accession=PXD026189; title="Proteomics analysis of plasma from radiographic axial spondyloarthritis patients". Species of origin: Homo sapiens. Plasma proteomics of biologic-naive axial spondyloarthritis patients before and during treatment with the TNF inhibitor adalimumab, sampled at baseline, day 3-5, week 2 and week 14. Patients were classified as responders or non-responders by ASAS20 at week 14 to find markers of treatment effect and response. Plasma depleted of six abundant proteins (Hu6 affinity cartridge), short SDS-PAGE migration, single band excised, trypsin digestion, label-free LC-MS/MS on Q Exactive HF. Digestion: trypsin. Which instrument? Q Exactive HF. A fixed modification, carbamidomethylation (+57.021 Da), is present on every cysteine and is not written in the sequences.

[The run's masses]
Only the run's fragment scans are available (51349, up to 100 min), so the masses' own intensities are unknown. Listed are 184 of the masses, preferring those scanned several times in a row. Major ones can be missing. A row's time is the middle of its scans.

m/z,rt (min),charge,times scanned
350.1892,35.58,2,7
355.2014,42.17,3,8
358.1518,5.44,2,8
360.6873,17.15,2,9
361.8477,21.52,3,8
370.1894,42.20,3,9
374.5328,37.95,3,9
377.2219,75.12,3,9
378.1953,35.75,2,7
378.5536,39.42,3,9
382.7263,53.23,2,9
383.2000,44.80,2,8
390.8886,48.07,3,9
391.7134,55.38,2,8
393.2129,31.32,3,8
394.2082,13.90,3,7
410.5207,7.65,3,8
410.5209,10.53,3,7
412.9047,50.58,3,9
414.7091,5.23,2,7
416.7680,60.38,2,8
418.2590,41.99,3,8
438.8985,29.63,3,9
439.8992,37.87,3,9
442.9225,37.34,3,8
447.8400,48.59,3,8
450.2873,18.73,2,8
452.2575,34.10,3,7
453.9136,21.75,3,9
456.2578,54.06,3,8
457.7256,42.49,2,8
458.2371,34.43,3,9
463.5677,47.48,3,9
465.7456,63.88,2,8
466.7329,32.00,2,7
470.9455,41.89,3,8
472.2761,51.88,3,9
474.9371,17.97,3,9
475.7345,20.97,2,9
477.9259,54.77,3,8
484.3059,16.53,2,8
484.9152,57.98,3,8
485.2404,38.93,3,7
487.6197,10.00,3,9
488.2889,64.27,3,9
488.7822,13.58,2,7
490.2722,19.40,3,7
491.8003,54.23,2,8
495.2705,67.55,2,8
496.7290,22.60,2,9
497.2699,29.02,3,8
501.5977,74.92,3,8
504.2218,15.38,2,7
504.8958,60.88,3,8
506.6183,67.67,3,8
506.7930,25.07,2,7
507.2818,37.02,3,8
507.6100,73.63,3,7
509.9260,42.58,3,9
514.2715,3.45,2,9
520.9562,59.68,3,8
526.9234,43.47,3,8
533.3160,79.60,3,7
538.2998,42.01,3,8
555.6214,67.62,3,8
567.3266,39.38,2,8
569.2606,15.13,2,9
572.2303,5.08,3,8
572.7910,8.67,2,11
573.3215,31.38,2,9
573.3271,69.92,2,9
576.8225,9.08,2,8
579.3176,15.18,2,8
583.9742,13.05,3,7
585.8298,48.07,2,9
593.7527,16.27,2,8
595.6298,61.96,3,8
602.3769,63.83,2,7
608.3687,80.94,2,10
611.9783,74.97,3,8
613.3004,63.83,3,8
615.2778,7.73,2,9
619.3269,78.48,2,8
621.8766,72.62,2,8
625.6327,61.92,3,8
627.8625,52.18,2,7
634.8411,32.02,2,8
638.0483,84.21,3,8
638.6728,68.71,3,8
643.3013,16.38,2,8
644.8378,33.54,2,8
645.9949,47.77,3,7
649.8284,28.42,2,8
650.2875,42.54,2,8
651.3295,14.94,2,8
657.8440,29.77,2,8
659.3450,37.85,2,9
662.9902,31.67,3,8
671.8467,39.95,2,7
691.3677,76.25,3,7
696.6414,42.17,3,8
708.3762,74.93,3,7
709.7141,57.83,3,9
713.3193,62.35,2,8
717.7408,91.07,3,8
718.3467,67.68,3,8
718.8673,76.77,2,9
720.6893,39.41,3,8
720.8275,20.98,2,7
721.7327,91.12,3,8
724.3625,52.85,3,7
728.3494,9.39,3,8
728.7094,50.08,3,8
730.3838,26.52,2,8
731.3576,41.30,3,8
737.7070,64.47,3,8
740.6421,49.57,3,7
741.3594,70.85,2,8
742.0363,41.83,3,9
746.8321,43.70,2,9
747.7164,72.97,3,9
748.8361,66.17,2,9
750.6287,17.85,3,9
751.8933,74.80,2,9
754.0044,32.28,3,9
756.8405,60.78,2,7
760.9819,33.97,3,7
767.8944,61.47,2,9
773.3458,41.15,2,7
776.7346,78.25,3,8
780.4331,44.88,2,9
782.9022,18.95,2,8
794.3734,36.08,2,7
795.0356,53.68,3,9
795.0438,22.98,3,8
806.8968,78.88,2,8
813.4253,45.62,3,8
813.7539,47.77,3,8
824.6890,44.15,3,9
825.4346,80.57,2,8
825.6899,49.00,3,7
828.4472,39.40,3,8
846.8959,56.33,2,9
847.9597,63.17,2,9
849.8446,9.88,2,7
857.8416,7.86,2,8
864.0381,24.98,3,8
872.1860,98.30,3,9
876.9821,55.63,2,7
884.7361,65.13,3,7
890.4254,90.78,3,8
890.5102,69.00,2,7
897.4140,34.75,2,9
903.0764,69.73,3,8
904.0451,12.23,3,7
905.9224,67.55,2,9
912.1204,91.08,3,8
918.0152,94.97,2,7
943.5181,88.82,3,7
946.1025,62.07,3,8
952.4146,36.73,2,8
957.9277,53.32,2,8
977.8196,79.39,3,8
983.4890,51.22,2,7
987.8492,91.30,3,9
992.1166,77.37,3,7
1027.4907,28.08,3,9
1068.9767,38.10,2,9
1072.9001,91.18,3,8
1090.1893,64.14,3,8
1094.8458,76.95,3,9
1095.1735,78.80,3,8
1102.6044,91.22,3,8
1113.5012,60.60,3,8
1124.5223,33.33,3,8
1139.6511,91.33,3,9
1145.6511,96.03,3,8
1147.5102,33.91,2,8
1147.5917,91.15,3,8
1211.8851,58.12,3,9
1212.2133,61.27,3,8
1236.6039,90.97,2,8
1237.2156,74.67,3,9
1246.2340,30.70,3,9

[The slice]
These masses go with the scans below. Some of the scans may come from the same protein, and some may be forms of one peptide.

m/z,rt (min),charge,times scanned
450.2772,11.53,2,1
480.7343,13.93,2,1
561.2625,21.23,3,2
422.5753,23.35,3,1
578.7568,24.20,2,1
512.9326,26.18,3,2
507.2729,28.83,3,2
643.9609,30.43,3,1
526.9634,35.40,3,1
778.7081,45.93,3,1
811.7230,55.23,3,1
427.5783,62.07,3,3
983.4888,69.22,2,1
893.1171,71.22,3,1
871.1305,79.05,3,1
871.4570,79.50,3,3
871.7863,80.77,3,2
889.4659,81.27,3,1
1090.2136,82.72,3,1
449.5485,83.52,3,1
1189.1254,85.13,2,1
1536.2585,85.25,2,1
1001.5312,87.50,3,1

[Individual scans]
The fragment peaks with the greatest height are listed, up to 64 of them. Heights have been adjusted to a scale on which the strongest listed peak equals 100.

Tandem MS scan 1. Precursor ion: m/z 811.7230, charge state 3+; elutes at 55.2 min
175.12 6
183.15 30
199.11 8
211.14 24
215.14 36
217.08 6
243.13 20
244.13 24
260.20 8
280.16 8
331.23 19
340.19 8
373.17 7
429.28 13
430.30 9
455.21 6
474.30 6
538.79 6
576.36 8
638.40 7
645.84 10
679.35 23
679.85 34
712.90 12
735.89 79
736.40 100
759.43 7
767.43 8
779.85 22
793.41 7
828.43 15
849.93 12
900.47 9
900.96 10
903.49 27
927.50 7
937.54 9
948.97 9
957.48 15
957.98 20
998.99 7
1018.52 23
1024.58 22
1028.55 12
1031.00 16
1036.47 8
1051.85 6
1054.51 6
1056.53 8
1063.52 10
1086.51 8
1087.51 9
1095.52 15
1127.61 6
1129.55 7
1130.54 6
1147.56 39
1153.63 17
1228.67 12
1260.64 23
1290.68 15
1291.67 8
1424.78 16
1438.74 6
Proposed peptide: SGVQ[Deamidated]M[Oxidation]NTNFFHESGLEAHVALK
ID confidence: 98%
Not ruled out: n/a
From: Apolipoprotein B-100 (APOB, P04114)
Assigned peaks: [(260.20, "y2+"), (331.23, "y3+"), (430.30, "y4+"), (638.40, "y6+"), (767.43, "y7+"), (937.54, "y9+"), (1024.58, "y10+"), (1153.63, "y11+"), (1290.68, "y12+"), (645.84, "y12++"), (849.93, "y15++"), (900.47, "y16++"), (957.48, "y17++"), (1031.00, "y18++"), (1095.52, "y19++"), (244.13, "b3+"), (373.17, "b4+"), (948.97, "y17-NH3++"), (1063.52, "y19-CH4SO++"), (1086.51, "y19-H2O++"), (957.98, "y17++ isotope")]

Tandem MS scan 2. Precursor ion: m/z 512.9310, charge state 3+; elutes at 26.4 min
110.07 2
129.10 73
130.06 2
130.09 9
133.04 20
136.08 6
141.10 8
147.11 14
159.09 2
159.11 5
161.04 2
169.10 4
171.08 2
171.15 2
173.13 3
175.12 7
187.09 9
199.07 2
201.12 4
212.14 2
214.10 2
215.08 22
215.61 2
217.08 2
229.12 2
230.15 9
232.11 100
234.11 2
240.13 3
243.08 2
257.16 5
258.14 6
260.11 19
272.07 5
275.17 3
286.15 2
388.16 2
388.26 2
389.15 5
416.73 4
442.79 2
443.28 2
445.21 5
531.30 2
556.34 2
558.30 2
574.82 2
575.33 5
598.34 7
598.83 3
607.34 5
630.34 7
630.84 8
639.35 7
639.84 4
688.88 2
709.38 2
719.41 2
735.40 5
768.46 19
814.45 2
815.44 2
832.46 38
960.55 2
Proposed peptide: CVQ[Deamidated]STKPSLM[Oxidation]IQK
ID confidence: 98%
Not ruled out: n/a
From: Apolipoprotein B-100 (APOB, P04114)
Assigned peaks: [(147.11, "y1+"), (275.17, "y2+"), (388.26, "y3+"), (735.40, "y6+"), (832.46, "y7+"), (416.73, "y7++"), (960.55, "y8+"), (531.30, "y9++"), (574.82, "y10++"), (639.35, "y11++"), (688.88, "y12++"), (260.11, "b2+"), (389.15, "b3+"), (445.21, "b8++"), (129.10, "y1-H2O+"), (130.09, "y1-NH3+"), (257.16, "y2-H2O+"), (258.14, "y2-NH3+"), (768.46, "y7-CH4SO+"), (814.45, "y7-H2O+"), (815.44, "y7-NH3+"), (607.34, "y11-CH4SO++"), (630.34, "y11-H2O++"), (630.84, "y11-NH3++"), (133.04, "a1+"), (232.11, "a2+"), (173.13, "internal-SL-CO"), (199.07, "internal-Q[Deamidated]S-H2O"), (201.12, "internal-SL"), (217.08, "internal-Q[Deamidated]S"), (229.12, "internal-VQ[Deamidated]"), (558.30, "internal-PSLM[Oxidation]I")]

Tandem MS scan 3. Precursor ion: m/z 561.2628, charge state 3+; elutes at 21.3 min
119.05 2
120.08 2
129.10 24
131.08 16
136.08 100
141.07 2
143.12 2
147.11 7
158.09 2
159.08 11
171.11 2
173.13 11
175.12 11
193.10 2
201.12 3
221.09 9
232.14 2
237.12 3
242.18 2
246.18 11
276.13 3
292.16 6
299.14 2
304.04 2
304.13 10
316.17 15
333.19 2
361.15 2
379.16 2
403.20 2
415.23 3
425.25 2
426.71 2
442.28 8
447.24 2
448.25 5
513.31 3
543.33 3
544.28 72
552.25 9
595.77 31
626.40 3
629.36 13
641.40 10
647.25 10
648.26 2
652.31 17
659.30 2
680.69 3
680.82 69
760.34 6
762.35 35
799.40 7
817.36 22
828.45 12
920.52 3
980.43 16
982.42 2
Proposed peptide: GTYGLSCQRDPNTGR
ID confidence: 99%
Not ruled out: n/a
From: Apolipoprotein B-100 (APOB, P04114)
Assigned peaks: [(175.12, "y1+"), (232.14, "y2+"), (333.19, "y3+"), (447.24, "y4+"), (544.28, "y5+"), (659.30, "y6+"), (552.25, "y9++"), (595.77, "y10++"), (652.31, "y11++"), (680.82, "y12++"), (762.35, "y13++"), (159.08, "b2+"), (379.16, "b4+"), (158.09, "y1-NH3+"), (316.17, "y3-NH3+"), (141.07, "b2-H2O+"), (304.13, "b3-H2O+"), (361.15, "b4-H2O+"), (131.08, "a2+"), (143.12, "internal-GL-CO"), (171.11, "internal-GL"), (173.13, "internal-LS-CO"), (193.10, "internal-YG-CO"), (201.12, "internal-LS"), (221.09, "internal-YG"), (136.08, "immonium Y")]

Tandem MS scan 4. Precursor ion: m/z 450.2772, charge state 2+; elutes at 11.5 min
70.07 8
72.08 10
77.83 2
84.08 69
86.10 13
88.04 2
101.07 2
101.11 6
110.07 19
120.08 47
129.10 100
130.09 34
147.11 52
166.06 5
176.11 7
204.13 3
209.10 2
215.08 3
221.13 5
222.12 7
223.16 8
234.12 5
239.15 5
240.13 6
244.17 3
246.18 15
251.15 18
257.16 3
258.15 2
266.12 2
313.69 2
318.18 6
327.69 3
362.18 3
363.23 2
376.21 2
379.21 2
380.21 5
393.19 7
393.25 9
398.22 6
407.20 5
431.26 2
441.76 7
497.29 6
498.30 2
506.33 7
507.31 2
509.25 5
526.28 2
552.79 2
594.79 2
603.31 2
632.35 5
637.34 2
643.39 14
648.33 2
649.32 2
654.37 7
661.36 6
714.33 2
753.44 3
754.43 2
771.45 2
Proposed peptide: KQHLFVK
ID confidence: 99%
Not ruled out: n/a
From: Apolipoprotein B-100 (APOB, P04114)
Assigned peaks: [(147.11, "y1+"), (246.18, "y2+"), (393.25, "y3+"), (506.33, "y4+"), (643.39, "y5+"), (771.45, "y6+"), (257.16, "b2+"), (507.31, "b4+"), (654.37, "b5+"), (327.69, "b5++"), (753.44, "b6+"), (129.10, "y1-H2O+"), (130.09, "y1-NH3+"), (754.43, "y6-NH3+"), (239.15, "b2-H2O+"), (240.13, "b2-NH3+"), (376.21, "b3-H2O+"), (637.34, "b5-NH3+"), (101.11, "a1+"), (441.76, "precursor-NH3++"), (223.16, "internal-HL-CO"), (251.15, "internal-HL"), (379.21, "internal-QHL"), (398.22, "internal-HLF"), (497.29, "internal-HLFV"), (526.28, "internal-QHLF"), (72.08, "immonium V"), (84.08, "immonium K-NH3"), (86.10, "immonium L/I"), (101.07, "immonium Q"), (110.07, "immonium H"), (120.08, "immonium F")]

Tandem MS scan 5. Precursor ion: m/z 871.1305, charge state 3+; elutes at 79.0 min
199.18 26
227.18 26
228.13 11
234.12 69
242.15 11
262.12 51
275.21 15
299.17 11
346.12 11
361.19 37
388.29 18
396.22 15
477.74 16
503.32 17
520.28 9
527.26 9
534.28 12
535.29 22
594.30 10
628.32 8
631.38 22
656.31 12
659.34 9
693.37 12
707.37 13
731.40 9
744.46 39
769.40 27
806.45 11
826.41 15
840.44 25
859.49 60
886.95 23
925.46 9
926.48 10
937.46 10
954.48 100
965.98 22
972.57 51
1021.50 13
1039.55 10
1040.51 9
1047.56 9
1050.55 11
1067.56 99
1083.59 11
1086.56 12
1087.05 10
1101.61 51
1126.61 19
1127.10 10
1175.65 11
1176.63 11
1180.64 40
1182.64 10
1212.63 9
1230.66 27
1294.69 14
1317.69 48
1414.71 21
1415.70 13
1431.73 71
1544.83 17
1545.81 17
Proposed peptide: NFVASHIANILNSEELDIQDLKK
ID confidence: 99%
Not ruled out: n/a
From: Apolipoprotein B-100 (APOB, P04114)
Assigned peaks: [(275.21, "y2+"), (388.29, "y3+"), (503.32, "y4+"), (631.38, "y5+"), (744.46, "y6+"), (859.49, "y7+"), (972.57, "y8+"), (1101.61, "y9+"), (1230.66, "y10+"), (1317.69, "y11+"), (659.34, "y11++"), (1431.73, "y12+"), (1544.83, "y13+"), (1175.65, "y21++"), (262.12, "b2+"), (361.19, "b3+"), (656.31, "b6+"), (769.40, "b7+"), (840.44, "b8+"), (954.48, "b9+"), (477.74, "b9++"), (1067.56, "b10+"), (534.28, "b10++"), (1180.64, "b11+"), (1294.69, "b12+"), (1212.63, "y10-H2O+"), (1414.71, "y12-NH3+"), (707.37, "y12-H2O++"), (937.46, "b9-NH3+"), (1050.55, "b10-NH3+"), (925.46, "b17-H2O++"), (234.12, "a2+"), (628.32, "a6+"), (926.48, "a9+"), (199.18, "internal-IL-CO"), (227.18, "internal-IL"), (228.13, "internal-NI"), (242.15, "internal-IQ"), (299.17, "internal-IAN"), (346.12, "internal-SEE")]

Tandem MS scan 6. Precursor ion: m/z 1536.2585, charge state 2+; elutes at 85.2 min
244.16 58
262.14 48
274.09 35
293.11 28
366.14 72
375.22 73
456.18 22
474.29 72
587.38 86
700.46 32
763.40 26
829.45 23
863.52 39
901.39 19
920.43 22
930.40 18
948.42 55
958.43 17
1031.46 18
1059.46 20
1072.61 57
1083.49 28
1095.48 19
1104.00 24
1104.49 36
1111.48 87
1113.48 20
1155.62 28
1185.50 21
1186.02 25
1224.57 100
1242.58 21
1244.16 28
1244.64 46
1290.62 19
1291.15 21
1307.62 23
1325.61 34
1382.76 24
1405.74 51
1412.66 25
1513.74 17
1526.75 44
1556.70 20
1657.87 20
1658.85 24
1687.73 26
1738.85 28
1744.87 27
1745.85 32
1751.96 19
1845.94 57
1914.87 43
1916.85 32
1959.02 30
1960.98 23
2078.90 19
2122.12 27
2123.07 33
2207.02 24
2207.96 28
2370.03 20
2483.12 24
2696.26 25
Proposed peptide: FINDYGTHYITSGSMGGIYEYILVIDK isolated at M+2
ID confidence: 99%
Not ruled out: n/a
From: Complement component C8 alpha chain (C8A, P07357)
Assigned peaks: [(262.14, "y2+"), (375.22, "y3+"), (474.29, "y4+"), (587.38, "y5+"), (700.46, "y6+"), (863.52, "y7+"), (1155.62, "y9+"), (1382.76, "y12+"), (1657.87, "y15+"), (1744.87, "y16+"), (1845.94, "y17+"), (1959.02, "y18+"), (1290.62, "y23++"), (948.42, "b8+"), (1111.48, "b9+"), (1224.57, "b10+"), (1325.61, "b11+"), (1412.66, "b12+"), (1556.70, "b14+"), (1687.73, "b15+"), (901.39, "b17++"), (1914.87, "b18+"), (1104.00, "b20++"), (2370.03, "b21+"), (1185.50, "b21++"), (2483.12, "b22+"), (930.40, "b8-H2O+"), (1307.62, "b11-H2O+"), (1095.48, "b20-NH3++"), (920.43, "a8+"), (1083.49, "a9+"), (1526.75, "precursor-NH3++"), (293.11, "internal-YE"), (456.18, "internal-YEY")]

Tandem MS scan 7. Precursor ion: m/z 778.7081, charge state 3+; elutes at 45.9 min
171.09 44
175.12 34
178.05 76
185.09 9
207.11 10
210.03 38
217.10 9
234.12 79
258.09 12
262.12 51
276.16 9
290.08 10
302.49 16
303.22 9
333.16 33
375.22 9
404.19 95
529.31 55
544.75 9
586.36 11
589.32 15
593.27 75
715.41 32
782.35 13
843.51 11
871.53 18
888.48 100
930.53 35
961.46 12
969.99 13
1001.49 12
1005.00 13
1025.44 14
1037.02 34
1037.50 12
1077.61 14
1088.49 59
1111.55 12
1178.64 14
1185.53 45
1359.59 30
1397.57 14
Proposed peptide: NFATSNKM[Oxidation]DMTFSKQ[Deamidated]NALLR
ID confidence: 80%
Not ruled out: NFATSNKMDM[Oxidation]TFSKQ[Deamidated]NALLR 10%
Same sequence; the site is what is uncertain.
From: Apolipoprotein B-100 (APOB, P04114)
Assigned peaks for the first candidate: [(175.12, "y1+"), (586.36, "y5+"), (715.41, "y6+"), (843.51, "y7+"), (930.53, "y8+"), (1077.61, "y9+"), (1178.64, "y10+"), (1001.49, "y17++"), (1037.02, "y18++"), (262.12, "b2+"), (333.16, "b3+"), (1025.44, "b9+"), (1005.00, "y18-CH4SO++"), (234.12, "a2+")]

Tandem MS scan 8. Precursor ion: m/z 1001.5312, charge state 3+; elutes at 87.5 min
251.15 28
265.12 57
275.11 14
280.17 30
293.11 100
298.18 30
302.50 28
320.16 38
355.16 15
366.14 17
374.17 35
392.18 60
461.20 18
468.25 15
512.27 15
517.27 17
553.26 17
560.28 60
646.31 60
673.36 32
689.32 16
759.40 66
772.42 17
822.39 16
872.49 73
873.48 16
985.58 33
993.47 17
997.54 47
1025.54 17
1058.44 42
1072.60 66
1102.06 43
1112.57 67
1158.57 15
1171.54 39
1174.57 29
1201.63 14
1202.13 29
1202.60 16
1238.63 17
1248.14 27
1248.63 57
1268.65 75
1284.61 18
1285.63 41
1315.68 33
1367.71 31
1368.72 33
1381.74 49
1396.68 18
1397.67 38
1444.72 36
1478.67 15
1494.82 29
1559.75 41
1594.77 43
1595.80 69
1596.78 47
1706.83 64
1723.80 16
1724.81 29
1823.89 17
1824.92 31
Proposed peptide: AALTELSLGSAYQAMILGVDSKNIFNFK isolated at M+1
ID confidence: 90%
Not ruled out: n/a
From: Apolipoprotein B-100 (APOB, P04114)
Assigned peaks: [(997.54, "y8+"), (1112.57, "y9+"), (1268.65, "y11+"), (1381.74, "y12+"), (1494.82, "y13+"), (1102.06, "y20++"), (1202.13, "y22++"), (468.25, "b5-H2O+")]

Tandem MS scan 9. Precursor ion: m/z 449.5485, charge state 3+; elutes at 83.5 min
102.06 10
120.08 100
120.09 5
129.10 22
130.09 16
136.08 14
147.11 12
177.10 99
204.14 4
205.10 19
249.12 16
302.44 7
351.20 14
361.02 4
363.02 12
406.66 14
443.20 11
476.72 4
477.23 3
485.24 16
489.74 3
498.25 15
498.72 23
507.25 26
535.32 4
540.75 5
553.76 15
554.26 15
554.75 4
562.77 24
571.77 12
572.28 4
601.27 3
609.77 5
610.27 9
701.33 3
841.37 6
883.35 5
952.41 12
Proposed peptide: GFEPTLEALFGK and a calcium ion in place of two protons (+37.947 Da), position not fixed by the fragments
ID confidence: 90%
Not ruled out: n/a
From: Apolipoprotein B-100 (APOB, P04114)
Assigned peaks: [(147.11, "y1+"), (204.14, "y2+"), (351.20, "y3+"), (535.32, "y5+"), (507.25, "y9++"), (571.77, "y10++"), (205.10, "b2+"), (883.35, "b8+"), (129.10, "y1-H2O+"), (130.09, "y1-NH3+"), (498.25, "y9-H2O++"), (562.77, "y10-H2O++"), (177.10, "a2+"), (102.06, "immonium E"), (120.08, "immonium F")]

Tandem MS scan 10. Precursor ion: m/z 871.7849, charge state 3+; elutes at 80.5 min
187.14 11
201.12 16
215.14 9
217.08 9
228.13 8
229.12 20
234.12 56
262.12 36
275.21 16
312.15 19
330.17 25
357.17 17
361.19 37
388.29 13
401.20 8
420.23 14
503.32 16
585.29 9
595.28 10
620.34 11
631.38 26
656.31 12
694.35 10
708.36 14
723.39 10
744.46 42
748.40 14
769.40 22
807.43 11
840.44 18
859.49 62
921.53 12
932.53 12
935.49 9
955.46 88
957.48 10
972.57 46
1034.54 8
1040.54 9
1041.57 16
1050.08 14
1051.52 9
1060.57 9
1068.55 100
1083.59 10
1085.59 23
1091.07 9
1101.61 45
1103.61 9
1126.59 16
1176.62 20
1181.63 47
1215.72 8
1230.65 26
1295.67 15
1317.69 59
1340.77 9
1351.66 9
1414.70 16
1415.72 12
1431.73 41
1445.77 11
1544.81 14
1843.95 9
Against scan 5, this peptide measures about 1.96 Da heavier. Shared peaks include that scan's y4+, y5+, y6+, y7+, y8+, y9+, y10+ and y11+. Shifted by that mass, divided by the ion's charge: that scan's y21++ to 1176.62.
Proposed peptide: NFVASHIAN[Deamidated]ILN[Deamidated]SEELDIQDLKK
ID confidence: 99%
Not ruled out: n/a
From: Apolipoprotein B-100 (APOB, P04114)
Assigned peaks: [(275.21, "y2+"), (388.29, "y3+"), (503.32, "y4+"), (631.38, "y5+"), (744.46, "y6+"), (859.49, "y7+"), (972.57, "y8+"), (1101.61, "y9+"), (1230.65, "y10+"), (1317.69, "y11+"), (1176.62, "y21++"), (262.12, "b2+"), (361.19, "b3+"), (656.31, "b6+"), (769.40, "b7+"), (840.44, "b8+"), (955.46, "b9+"), (1068.55, "b10+"), (1181.63, "b11+"), (1083.59, "y9-H2O+"), (1414.70, "y12-H2O+"), (1051.52, "b10-NH3+"), (234.12, "a2+"), (201.12, "internal-N[Deamidated]I-CO"), (217.08, "internal-SE"), (229.12, "internal-N[Deamidated]I"), (357.17, "internal-DIQ")]

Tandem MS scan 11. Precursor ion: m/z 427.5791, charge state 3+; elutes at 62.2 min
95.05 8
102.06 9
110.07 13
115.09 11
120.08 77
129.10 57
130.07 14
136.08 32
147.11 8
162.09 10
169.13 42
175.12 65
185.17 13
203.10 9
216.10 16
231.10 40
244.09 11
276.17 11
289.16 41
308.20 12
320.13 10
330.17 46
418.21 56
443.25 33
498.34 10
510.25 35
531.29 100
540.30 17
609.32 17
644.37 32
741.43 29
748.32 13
Proposed peptide: TEVIPPLIENR
ID confidence: 99%
Not ruled out: n/a
From: Apolipoprotein B-100 (APOB, P04114)
Assigned peaks: [(175.12, "y1+"), (289.16, "y2+"), (418.21, "y3+"), (531.29, "y4+"), (644.37, "y5+"), (741.43, "y6+"), (231.10, "b2+"), (330.17, "b3+"), (443.25, "b4+"), (540.30, "b5+"), (203.10, "a2+"), (216.10, "internal-EN-CO"), (244.09, "internal-EN"), (308.20, "internal-IPP"), (102.06, "immonium E")]

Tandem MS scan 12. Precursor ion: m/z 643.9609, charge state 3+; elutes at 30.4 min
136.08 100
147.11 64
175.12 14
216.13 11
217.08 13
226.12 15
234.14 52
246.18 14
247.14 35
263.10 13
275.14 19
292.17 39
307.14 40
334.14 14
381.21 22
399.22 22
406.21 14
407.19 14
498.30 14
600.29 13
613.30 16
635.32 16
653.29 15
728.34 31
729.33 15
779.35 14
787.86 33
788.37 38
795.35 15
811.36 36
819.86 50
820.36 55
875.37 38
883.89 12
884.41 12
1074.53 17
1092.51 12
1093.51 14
Proposed peptide: YKN[Deamidated]FATSNKM[Oxidation]DMTFSK
ID confidence: 85%
Not ruled out: YKNFATSN[Deamidated]KM[Oxidation]DMTFSK 10%
Same sequence; the site is what is uncertain.
From: Apolipoprotein B-100 (APOB, P04114)
Assigned peaks for the first candidate: [(147.11, "y1+"), (234.14, "y2+"), (381.21, "y3+"), (613.30, "y5+"), (728.34, "y6+"), (875.37, "y7+"), (653.29, "y11++"), (819.86, "y14++"), (883.89, "y15++"), (292.17, "b2+"), (407.19, "b3+"), (216.13, "y2-H2O+"), (787.86, "y14-CH4SO++"), (811.36, "y14-NH3++"), (275.14, "b2-NH3+"), (795.35, "b7-H2O+"), (263.10, "internal-N[Deamidated]F"), (334.14, "internal-N[Deamidated]FA"), (136.08, "immonium Y"), (820.36, "y14++ isotope")]

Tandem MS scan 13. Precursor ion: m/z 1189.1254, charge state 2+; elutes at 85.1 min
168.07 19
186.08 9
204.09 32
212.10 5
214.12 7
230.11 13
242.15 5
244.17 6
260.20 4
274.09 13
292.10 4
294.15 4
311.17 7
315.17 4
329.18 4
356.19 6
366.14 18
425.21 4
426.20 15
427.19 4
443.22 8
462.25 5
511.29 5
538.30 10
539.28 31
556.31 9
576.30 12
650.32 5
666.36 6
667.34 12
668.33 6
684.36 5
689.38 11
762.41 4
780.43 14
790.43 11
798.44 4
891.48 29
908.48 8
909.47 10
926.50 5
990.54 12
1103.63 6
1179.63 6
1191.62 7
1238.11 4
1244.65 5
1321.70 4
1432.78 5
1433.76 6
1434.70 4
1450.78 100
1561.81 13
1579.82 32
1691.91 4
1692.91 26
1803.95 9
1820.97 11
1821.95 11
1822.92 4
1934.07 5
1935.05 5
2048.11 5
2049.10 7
Proposed peptide: QTVNLQLQ[Deamidated]PYSLVTTLNSDLK isolated at M+1
ID confidence: 90%
Not ruled out: n/a
From: Apolipoprotein B-100 (APOB, P04114)
Assigned peaks: [(260.20, "y2+"), (462.25, "y4+"), (576.30, "y5+"), (689.38, "y6+"), (790.43, "y7+"), (891.48, "y8+"), (990.54, "y9+"), (1103.63, "y10+"), (1450.78, "y13+"), (1579.82, "y14+"), (1692.91, "y15+"), (1820.97, "y16+"), (230.11, "b2+"), (329.18, "b3+"), (443.22, "b4+"), (556.31, "b5+"), (684.36, "b6+"), (926.50, "b8+"), (1432.78, "y13-H2O+"), (1433.76, "y13-NH3+"), (1561.81, "y14-H2O+"), (1803.95, "y16-NH3+"), (212.10, "b2-H2O+"), (311.17, "b3-H2O+"), (425.21, "b4-H2O+"), (426.20, "b4-NH3+"), (538.30, "b5-H2O+"), (539.28, "b5-NH3+"), (666.36, "b6-H2O+"), (667.34, "b6-NH3+"), (780.43, "b7-NH3+"), (908.48, "b8-H2O+"), (909.47, "b8-NH3+"), (1179.63, "precursor-H2O++"), (214.12, "internal-VN"), (242.15, "internal-LQ"), (315.17, "internal-TVN"), (356.19, "internal-NLQ")]

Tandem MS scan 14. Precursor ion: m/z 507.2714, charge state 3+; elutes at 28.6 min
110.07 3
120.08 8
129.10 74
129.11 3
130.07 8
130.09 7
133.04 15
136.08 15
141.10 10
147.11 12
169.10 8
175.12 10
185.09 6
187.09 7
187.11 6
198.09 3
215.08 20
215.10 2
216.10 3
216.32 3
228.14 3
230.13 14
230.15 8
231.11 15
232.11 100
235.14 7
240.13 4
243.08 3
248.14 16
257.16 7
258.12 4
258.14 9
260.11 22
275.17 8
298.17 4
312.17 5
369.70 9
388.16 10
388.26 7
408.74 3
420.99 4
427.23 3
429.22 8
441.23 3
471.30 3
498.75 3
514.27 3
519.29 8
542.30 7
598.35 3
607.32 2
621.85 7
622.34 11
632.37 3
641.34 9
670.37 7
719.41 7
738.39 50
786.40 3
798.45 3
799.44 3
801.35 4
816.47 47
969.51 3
Compared with scan 2, the neutral mass is about 16.98 Da lighter. The peaks in common include scan 2's b2+, y1+, y2+ and y3+.
Proposed peptide: CVQSTKPSLMIQK
ID confidence: 99%
Not ruled out: n/a
From: Apolipoprotein B-100 (APOB, P04114)
Assigned peaks: [(147.11, "y1+"), (275.17, "y2+"), (388.26, "y3+"), (519.29, "y4+"), (632.37, "y5+"), (719.41, "y6+"), (816.47, "y7+"), (408.74, "y7++"), (260.11, "b2+"), (388.16, "b3+"), (129.10, "y1-H2O+"), (130.09, "y1-NH3+"), (257.16, "y2-H2O+"), (258.14, "y2-NH3+"), (798.45, "y7-H2O+"), (799.44, "y7-NH3+"), (621.85, "y11-H2O++"), (622.34, "y11-NH3++"), (133.04, "a1+"), (232.11, "a2+"), (185.09, "internal-PS"), (198.09, "internal-QS-H2O"), (216.10, "internal-QS"), (228.14, "internal-VQ"), (230.15, "internal-TK"), (298.17, "internal-PSL"), (429.22, "internal-PSLM"), (542.30, "internal-PSLMI")]

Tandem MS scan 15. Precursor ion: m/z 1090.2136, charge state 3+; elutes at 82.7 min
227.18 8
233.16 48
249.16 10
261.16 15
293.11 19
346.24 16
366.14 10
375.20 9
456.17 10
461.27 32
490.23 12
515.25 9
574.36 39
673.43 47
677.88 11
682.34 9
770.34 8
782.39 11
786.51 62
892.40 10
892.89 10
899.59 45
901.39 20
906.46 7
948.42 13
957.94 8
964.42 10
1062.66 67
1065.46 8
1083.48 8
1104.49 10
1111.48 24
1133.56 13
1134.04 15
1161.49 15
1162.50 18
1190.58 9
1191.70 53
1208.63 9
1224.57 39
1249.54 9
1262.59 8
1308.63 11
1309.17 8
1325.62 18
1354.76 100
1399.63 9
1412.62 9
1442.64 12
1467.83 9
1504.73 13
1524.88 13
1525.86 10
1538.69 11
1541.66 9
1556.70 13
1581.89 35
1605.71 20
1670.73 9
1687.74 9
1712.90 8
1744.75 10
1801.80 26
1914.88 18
Proposed peptide: FINDYGTHYITSGSMGGIYEYILVIDKAK
ID confidence: 99%
Not ruled out: n/a
From: Complement component C8 alpha chain (C8A, P07357)
Assigned peaks: [(346.24, "y3+"), (461.27, "y4+"), (574.36, "y5+"), (673.43, "y6+"), (786.51, "y7+"), (899.59, "y8+"), (1062.66, "y9+"), (1191.70, "y10+"), (1354.76, "y11+"), (677.88, "y11++"), (1467.83, "y12+"), (1524.88, "y13+"), (1581.89, "y14+"), (1504.73, "y27++"), (261.16, "b2+"), (375.20, "b3+"), (490.23, "b4+"), (948.42, "b8+"), (1111.48, "b9+"), (1224.57, "b10+"), (1325.62, "b11+"), (1556.70, "b14+"), (1687.74, "b15+"), (1744.75, "b16+"), (1801.80, "b17+"), (901.39, "b17++"), (1914.88, "b18+"), (957.94, "b18++"), (1538.69, "b14-H2O+"), (770.34, "b14-NH3++"), (1670.73, "b15-NH3+"), (892.40, "b17-H2O++"), (892.89, "b17-NH3++"), (233.16, "a2+"), (227.18, "internal-IL"), (293.11, "internal-YE"), (456.17, "internal-YEY")]

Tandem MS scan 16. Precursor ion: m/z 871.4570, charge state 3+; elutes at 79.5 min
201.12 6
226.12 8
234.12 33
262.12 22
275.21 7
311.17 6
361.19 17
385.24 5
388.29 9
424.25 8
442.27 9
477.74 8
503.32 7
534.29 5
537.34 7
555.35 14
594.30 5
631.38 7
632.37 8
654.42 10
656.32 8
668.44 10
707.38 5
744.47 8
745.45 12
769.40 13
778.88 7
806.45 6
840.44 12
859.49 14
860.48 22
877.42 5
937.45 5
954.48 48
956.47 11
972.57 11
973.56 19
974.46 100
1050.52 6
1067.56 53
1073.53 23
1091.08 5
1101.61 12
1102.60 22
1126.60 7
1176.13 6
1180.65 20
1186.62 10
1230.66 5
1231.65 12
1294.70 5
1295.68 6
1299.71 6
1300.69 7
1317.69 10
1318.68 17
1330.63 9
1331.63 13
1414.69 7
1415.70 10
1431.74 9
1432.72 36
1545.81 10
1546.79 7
Relative to scan 10, the neutral mass is about 0.98 Da lighter. Shared peaks include scan 10's b2+, b3+, b6+, b7+, b8+, y2+, y3+ and y4+. Shifted by that mass, divided by the ion's charge: that scan's b9+ to 954.48, b10+ to 1067.56, b11+ to 1180.65, y21++ to 1176.13.
Proposed peptide: NFVASHIANILNSEELDIQ[Deamidated]DLKK
ID confidence: 85%
Not ruled out: NFVASHIANILN[Deamidated]SEELDIQDLKK 5%
Same sequence; the site is what is uncertain.
From: Apolipoprotein B-100 (APOB, P04114)
Assigned peaks for the first candidate: [(275.21, "y2+"), (388.29, "y3+"), (503.32, "y4+"), (632.37, "y5+"), (745.45, "y6+"), (860.48, "y7+"), (973.56, "y8+"), (1102.60, "y9+"), (1231.65, "y10+"), (1318.68, "y11+"), (1432.72, "y12+"), (1545.81, "y13+"), (1091.08, "y19++"), (1126.60, "y20++"), (1176.13, "y21++"), (262.12, "b2+"), (361.19, "b3+"), (656.32, "b6+"), (769.40, "b7+"), (840.44, "b8+"), (954.48, "b9+"), (477.74, "b9++"), (1067.56, "b10+"), (534.29, "b10++"), (1180.65, "b11+"), (1294.70, "b12+"), (1414.69, "y12-H2O+"), (1415.70, "y12-NH3+"), (937.45, "b9-NH3+"), (234.12, "a2+")]

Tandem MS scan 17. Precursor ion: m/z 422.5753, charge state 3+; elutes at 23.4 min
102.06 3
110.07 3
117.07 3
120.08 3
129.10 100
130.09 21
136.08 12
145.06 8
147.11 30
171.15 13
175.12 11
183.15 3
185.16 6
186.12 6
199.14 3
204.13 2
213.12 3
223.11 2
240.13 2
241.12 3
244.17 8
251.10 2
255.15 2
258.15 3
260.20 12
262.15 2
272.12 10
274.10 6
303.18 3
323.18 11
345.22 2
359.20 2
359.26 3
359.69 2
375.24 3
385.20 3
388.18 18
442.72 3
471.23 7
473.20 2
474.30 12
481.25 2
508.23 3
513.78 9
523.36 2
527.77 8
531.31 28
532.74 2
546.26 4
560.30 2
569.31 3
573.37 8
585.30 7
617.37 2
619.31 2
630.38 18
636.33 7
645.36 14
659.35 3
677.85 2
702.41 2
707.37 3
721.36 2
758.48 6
Proposed peptide: KESYKVGDVLK
ID confidence: 99%
Not ruled out: n/a
From: Complement factor H-related protein 5 (CFHR5, Q9BXR6)
Assigned peaks: [(147.11, "y1+"), (260.20, "y2+"), (359.26, "y3+"), (531.31, "y5+"), (630.38, "y6+"), (758.48, "y7+"), (569.31, "y10++"), (258.15, "b2+"), (508.23, "b4+"), (636.33, "b5+"), (560.30, "b10++"), (129.10, "y1-H2O+"), (130.09, "y1-NH3+"), (240.13, "b2-H2O+"), (241.12, "b2-NH3+"), (619.31, "b5-NH3+"), (359.20, "b6-H2O++"), (359.69, "b6-NH3++"), (272.12, "internal-VGD"), (385.20, "internal-GDVL"), (102.06, "immonium E"), (136.08, "immonium Y")]

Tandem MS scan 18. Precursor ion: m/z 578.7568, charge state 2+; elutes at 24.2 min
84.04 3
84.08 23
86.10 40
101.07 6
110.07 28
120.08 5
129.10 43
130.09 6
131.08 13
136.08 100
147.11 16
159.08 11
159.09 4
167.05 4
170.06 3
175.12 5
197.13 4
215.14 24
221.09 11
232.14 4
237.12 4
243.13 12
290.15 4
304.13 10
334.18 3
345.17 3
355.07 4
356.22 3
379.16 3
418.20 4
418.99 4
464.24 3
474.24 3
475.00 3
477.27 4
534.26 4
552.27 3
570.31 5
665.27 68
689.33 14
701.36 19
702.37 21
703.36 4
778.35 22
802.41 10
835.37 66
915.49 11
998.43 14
Proposed peptide: GTYGLSCQRD
ID confidence: 99%
Not ruled out: n/a
From: Apolipoprotein B-100 (APOB, P04114)
Assigned peaks: [(290.15, "y2+"), (418.20, "y3+"), (665.27, "y5+"), (778.35, "y6+"), (835.37, "y7+"), (998.43, "y8+"), (159.08, "b2+"), (379.16, "b4+"), (304.13, "b3-H2O+"), (474.24, "b5-H2O+"), (131.08, "a2+"), (221.09, "internal-YG"), (84.04, "immonium Q-NH3"), (86.10, "immonium L/I"), (101.07, "immonium Q"), (136.08, "immonium Y")]

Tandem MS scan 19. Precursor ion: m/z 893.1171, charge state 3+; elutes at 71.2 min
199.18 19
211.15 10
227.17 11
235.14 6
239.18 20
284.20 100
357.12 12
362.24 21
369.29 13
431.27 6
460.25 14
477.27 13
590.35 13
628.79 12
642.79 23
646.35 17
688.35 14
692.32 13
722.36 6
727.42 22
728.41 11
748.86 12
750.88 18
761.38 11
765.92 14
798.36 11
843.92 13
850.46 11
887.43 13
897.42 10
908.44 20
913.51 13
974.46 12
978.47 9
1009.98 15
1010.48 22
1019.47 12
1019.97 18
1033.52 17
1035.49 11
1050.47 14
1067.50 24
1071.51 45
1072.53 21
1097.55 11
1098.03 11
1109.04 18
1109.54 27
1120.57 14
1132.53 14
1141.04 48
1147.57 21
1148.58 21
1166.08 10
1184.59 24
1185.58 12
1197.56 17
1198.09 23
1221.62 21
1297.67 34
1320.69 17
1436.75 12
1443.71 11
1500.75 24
Proposed peptide: GLLIFDASSSWGPQM[Oxidation]SASVHLDSKK
ID confidence: 99%
Not ruled out: n/a
From: Apolipoprotein B-100 (APOB, P04114)
Assigned peaks: [(362.24, "y3+"), (477.27, "y4+"), (590.35, "y5+"), (727.42, "y6+"), (913.51, "y8+"), (1443.71, "y13+"), (722.36, "y13++"), (1500.75, "y14+"), (750.88, "y14++"), (843.92, "y15++"), (887.43, "y16++"), (974.46, "y18++"), (1009.98, "y19++"), (1067.50, "y20++"), (1141.04, "y21++"), (1197.56, "y22++"), (284.20, "b3+"), (1436.75, "y14-CH4SO+"), (1109.04, "y21-CH4SO++"), (1132.53, "y21-NH3++"), (1035.49, "b20-H2O++"), (1010.48, "y19++ isotope"), (1109.54, "y21-CH4SO++ isotope")]
Looks chimeric with: YVSHFETEGPHVLLYFDSVPTSR [z=3] - y4+ 460.25, y6+ 646.35, y7+ 761.38, y8+ 908.44, y9+ 1071.51, y10+ 1184.59

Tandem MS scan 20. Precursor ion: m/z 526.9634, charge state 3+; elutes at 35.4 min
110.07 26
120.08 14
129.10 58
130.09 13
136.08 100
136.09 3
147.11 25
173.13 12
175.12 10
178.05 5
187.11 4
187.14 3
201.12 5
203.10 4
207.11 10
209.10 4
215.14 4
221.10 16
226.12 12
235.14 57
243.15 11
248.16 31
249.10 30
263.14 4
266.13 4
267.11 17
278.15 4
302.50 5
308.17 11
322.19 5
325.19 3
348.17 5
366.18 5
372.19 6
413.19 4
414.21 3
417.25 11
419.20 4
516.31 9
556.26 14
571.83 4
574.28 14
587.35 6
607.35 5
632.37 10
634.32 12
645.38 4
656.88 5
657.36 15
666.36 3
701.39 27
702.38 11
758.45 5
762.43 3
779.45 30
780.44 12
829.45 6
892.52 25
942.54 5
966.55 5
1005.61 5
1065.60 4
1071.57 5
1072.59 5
Proposed peptide: EHVAHLLFLRDTK
ID confidence: 99%
Not ruled out: n/a
From: Alpha-1-acid glycoprotein 2 (ORM2, P19652)
Assigned peaks: [(147.11, "y1+"), (248.16, "y2+"), (632.37, "y5+"), (779.45, "y6+"), (892.52, "y7+"), (1005.61, "y8+"), (571.83, "y9++"), (607.35, "y10++"), (656.88, "y11++"), (267.11, "b2+"), (366.18, "b3+"), (574.28, "b5+"), (666.36, "b11++"), (129.10, "y1-H2O+"), (130.09, "y1-NH3+"), (308.17, "y5-NH3++"), (249.10, "b2-H2O+"), (348.17, "b3-H2O+"), (419.20, "b4-H2O+"), (556.26, "b5-H2O+"), (657.36, "b11-H2O++"), (322.19, "internal-AHL"), (110.07, "immonium H"), (120.08, "immonium F")]
Looks chimeric with: YVNKEIQNAVNGVK [z=3] - b2+ 263.14, y4+ 417.25, y5+ 516.31, y6+ 587.35, b5+ 634.32, y7+ 701.39, y8+ 829.45, y9+ 942.54

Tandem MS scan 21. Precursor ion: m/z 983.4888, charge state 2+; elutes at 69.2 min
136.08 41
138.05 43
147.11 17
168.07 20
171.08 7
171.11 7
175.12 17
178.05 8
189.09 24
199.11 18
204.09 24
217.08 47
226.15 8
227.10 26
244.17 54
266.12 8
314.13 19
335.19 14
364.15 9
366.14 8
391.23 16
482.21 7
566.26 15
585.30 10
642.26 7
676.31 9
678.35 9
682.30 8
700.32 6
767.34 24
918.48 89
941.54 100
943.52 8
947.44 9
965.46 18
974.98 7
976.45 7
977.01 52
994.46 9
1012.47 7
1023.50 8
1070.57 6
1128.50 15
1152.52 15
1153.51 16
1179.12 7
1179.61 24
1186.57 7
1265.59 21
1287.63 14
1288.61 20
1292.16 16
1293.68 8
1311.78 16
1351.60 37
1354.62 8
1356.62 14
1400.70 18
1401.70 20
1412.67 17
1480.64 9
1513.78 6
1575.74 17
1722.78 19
Proposed peptide: VQ[Deamidated]EAHLTEDQIFYFPK
ID confidence: 80%
Not ruled out: VQEAHLTEDQ[Deamidated]IFYFPK 15%
Same sequence; the site is what is uncertain.
From: Complement component C8 gamma chain (C8G, P07360)
Assigned peaks for the first candidate: [(147.11, "y1+"), (244.17, "y2+"), (391.23, "y3+"), (1186.57, "y9+"), (1287.63, "y10+"), (1400.70, "y11+"), (566.26, "b5+"), (1152.52, "b10+"), (1265.59, "b11+"), (1412.67, "b12+"), (1575.74, "b13+"), (1722.78, "b14+"), (226.15, "y2-H2O+"), (974.98, "precursor-NH3++"), (136.08, "immonium Y"), (1153.51, "b10+ isotope"), (1401.70, "y11+ isotope")]

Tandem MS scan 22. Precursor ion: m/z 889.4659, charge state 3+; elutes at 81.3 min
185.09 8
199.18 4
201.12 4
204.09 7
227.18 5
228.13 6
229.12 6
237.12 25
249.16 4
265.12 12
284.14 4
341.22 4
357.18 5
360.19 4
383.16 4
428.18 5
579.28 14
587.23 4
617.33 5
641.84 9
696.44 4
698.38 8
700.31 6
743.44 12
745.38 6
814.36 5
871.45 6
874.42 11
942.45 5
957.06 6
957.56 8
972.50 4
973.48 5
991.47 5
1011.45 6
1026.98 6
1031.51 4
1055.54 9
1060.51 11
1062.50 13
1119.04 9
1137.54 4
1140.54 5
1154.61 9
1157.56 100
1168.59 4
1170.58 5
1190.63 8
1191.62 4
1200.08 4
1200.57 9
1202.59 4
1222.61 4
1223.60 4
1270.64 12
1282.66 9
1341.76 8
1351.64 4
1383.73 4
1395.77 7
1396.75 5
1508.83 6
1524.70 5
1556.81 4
Proposed peptide: SPSQ[Deamidated]ADINKIVQILPWEQNEQVK isolated at M+1
ID confidence: 90%
Not ruled out: n/a
From: Apolipoprotein B-100 (APOB, P04114)
Assigned peaks: [(617.33, "y5+"), (745.38, "y6+"), (874.42, "y7+"), (1060.51, "y8+"), (1157.56, "y9+"), (579.28, "y9++"), (1270.64, "y10+"), (1383.73, "y11+"), (185.09, "b2+"), (587.23, "b6+"), (700.31, "b7+"), (814.36, "b8+"), (942.45, "b9+"), (1055.54, "b10+"), (1154.61, "b11+"), (1282.66, "b12+"), (641.84, "b12++"), (698.38, "b13++"), (1508.83, "b14+"), (1140.54, "y9-NH3+"), (383.16, "b4-H2O+"), (199.18, "internal-IL-CO"), (201.12, "internal-DI-CO"), (227.18, "internal-IL"), (228.13, "internal-IN"), (229.12, "internal-DI"), (284.14, "internal-PW"), (341.22, "internal-IVQ"), (357.18, "internal-EQV")]

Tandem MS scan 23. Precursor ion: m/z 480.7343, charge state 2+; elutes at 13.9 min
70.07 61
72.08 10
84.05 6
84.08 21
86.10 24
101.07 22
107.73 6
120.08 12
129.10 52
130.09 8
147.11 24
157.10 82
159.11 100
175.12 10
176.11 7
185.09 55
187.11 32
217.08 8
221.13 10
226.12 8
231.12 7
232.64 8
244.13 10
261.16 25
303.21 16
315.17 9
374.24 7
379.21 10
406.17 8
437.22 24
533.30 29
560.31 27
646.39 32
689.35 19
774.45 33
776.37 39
Proposed peptide: SPSQ[Deamidated]ADINK
ID confidence: 99%
Not ruled out: n/a
From: Apolipoprotein B-100 (APOB, P04114)
Assigned peaks: [(147.11, "y1+"), (261.16, "y2+"), (374.24, "y3+"), (560.31, "y5+"), (689.35, "y6+"), (776.37, "y7+"), (437.22, "y8++"), (185.09, "b2+"), (129.10, "y1-H2O+"), (130.09, "y1-NH3+"), (157.10, "a2+"), (244.13, "a3+"), (217.08, "internal-SQ[Deamidated]"), (70.07, "immonium P"), (84.08, "immonium K-NH3"), (86.10, "immonium L/I")]

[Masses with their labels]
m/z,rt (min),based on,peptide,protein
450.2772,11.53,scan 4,KQHLFVK,APOB
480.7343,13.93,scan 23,SPSQ[Deamidated]ADINK,APOB
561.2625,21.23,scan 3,GTYGLSCQRDPNTGR,APOB
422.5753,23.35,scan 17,KESYKVGDVLK,CFHR5
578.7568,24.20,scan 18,GTYGLSCQRD,APOB
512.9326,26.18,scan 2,CVQ[Deamidated]STKPSLM[Oxidation]IQK,APOB
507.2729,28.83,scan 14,CVQSTKPSLMIQK,APOB
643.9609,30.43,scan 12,YKN[Deamidated]FATSNKM[Oxidation]DMTFSK (site uncertain),APOB
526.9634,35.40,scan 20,EHVAHLLFLRDTK,ORM2
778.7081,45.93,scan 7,NFATSNKM[Oxidation]DMTFSKQ[Deamidated]NALLR (site uncertain),APOB
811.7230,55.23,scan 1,SGVQ[Deamidated]M[Oxidation]NTNFFHESGLEAHVALK,APOB
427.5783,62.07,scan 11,TEVIPPLIENR,APOB
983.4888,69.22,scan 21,VQ[Deamidated]EAHLTEDQIFYFPK (site uncertain),C8G
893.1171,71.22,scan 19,GLLIFDASSSWGPQM[Oxidation]SASVHLDSKK,APOB
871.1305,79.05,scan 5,NFVASHIANILNSEELDIQDLKK,APOB
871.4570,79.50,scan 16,NFVASHIANILNSEELDIQ[Deamidated]DLKK (site uncertain),APOB
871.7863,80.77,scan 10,NFVASHIAN[Deamidated]ILN[Deamidated]SEELDIQDLKK,APOB
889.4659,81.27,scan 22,SPSQ[Deamidated]ADINKIVQILPWEQNEQVK isolated at M+1,APOB
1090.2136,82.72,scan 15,FINDYGTHYITSGSMGGIYEYILVIDKAK,C8A
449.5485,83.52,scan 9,GFEPTLEALFGK with a calcium ion in place of two protons (+37.947 Da) (unlocalised),APOB
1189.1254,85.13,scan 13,QTVNLQLQ[Deamidated]PYSLVTTLNSDLK isolated at M+1,APOB
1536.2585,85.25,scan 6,FINDYGTHYITSGSMGGIYEYILVIDK isolated at M+2,C8A
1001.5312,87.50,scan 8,AALTELSLGSAYQAMILGVDSKNIFNFK isolated at M+1,APOB

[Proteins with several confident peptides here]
- Scans 1, 2, 3, 4, 5, 7, 8, 9, 10, 11, 12, 13, 14, 16, 18, 19, 22 and 23: 15 peptides of Apolipoprotein B-100 (APOB, P04114). These scans cover residues 513-525, 568-613, 696-707, 897-918, 950-960, 1451-1482, 1499-1513, 1578-1599, 1703-1730 and 1782-1802 of its 4563 residues.
- Scans 6 and 15: 2 peptides of Complement component C8 alpha chain (C8A, P07357). These scans cover residues 333-361 of its 584 residues.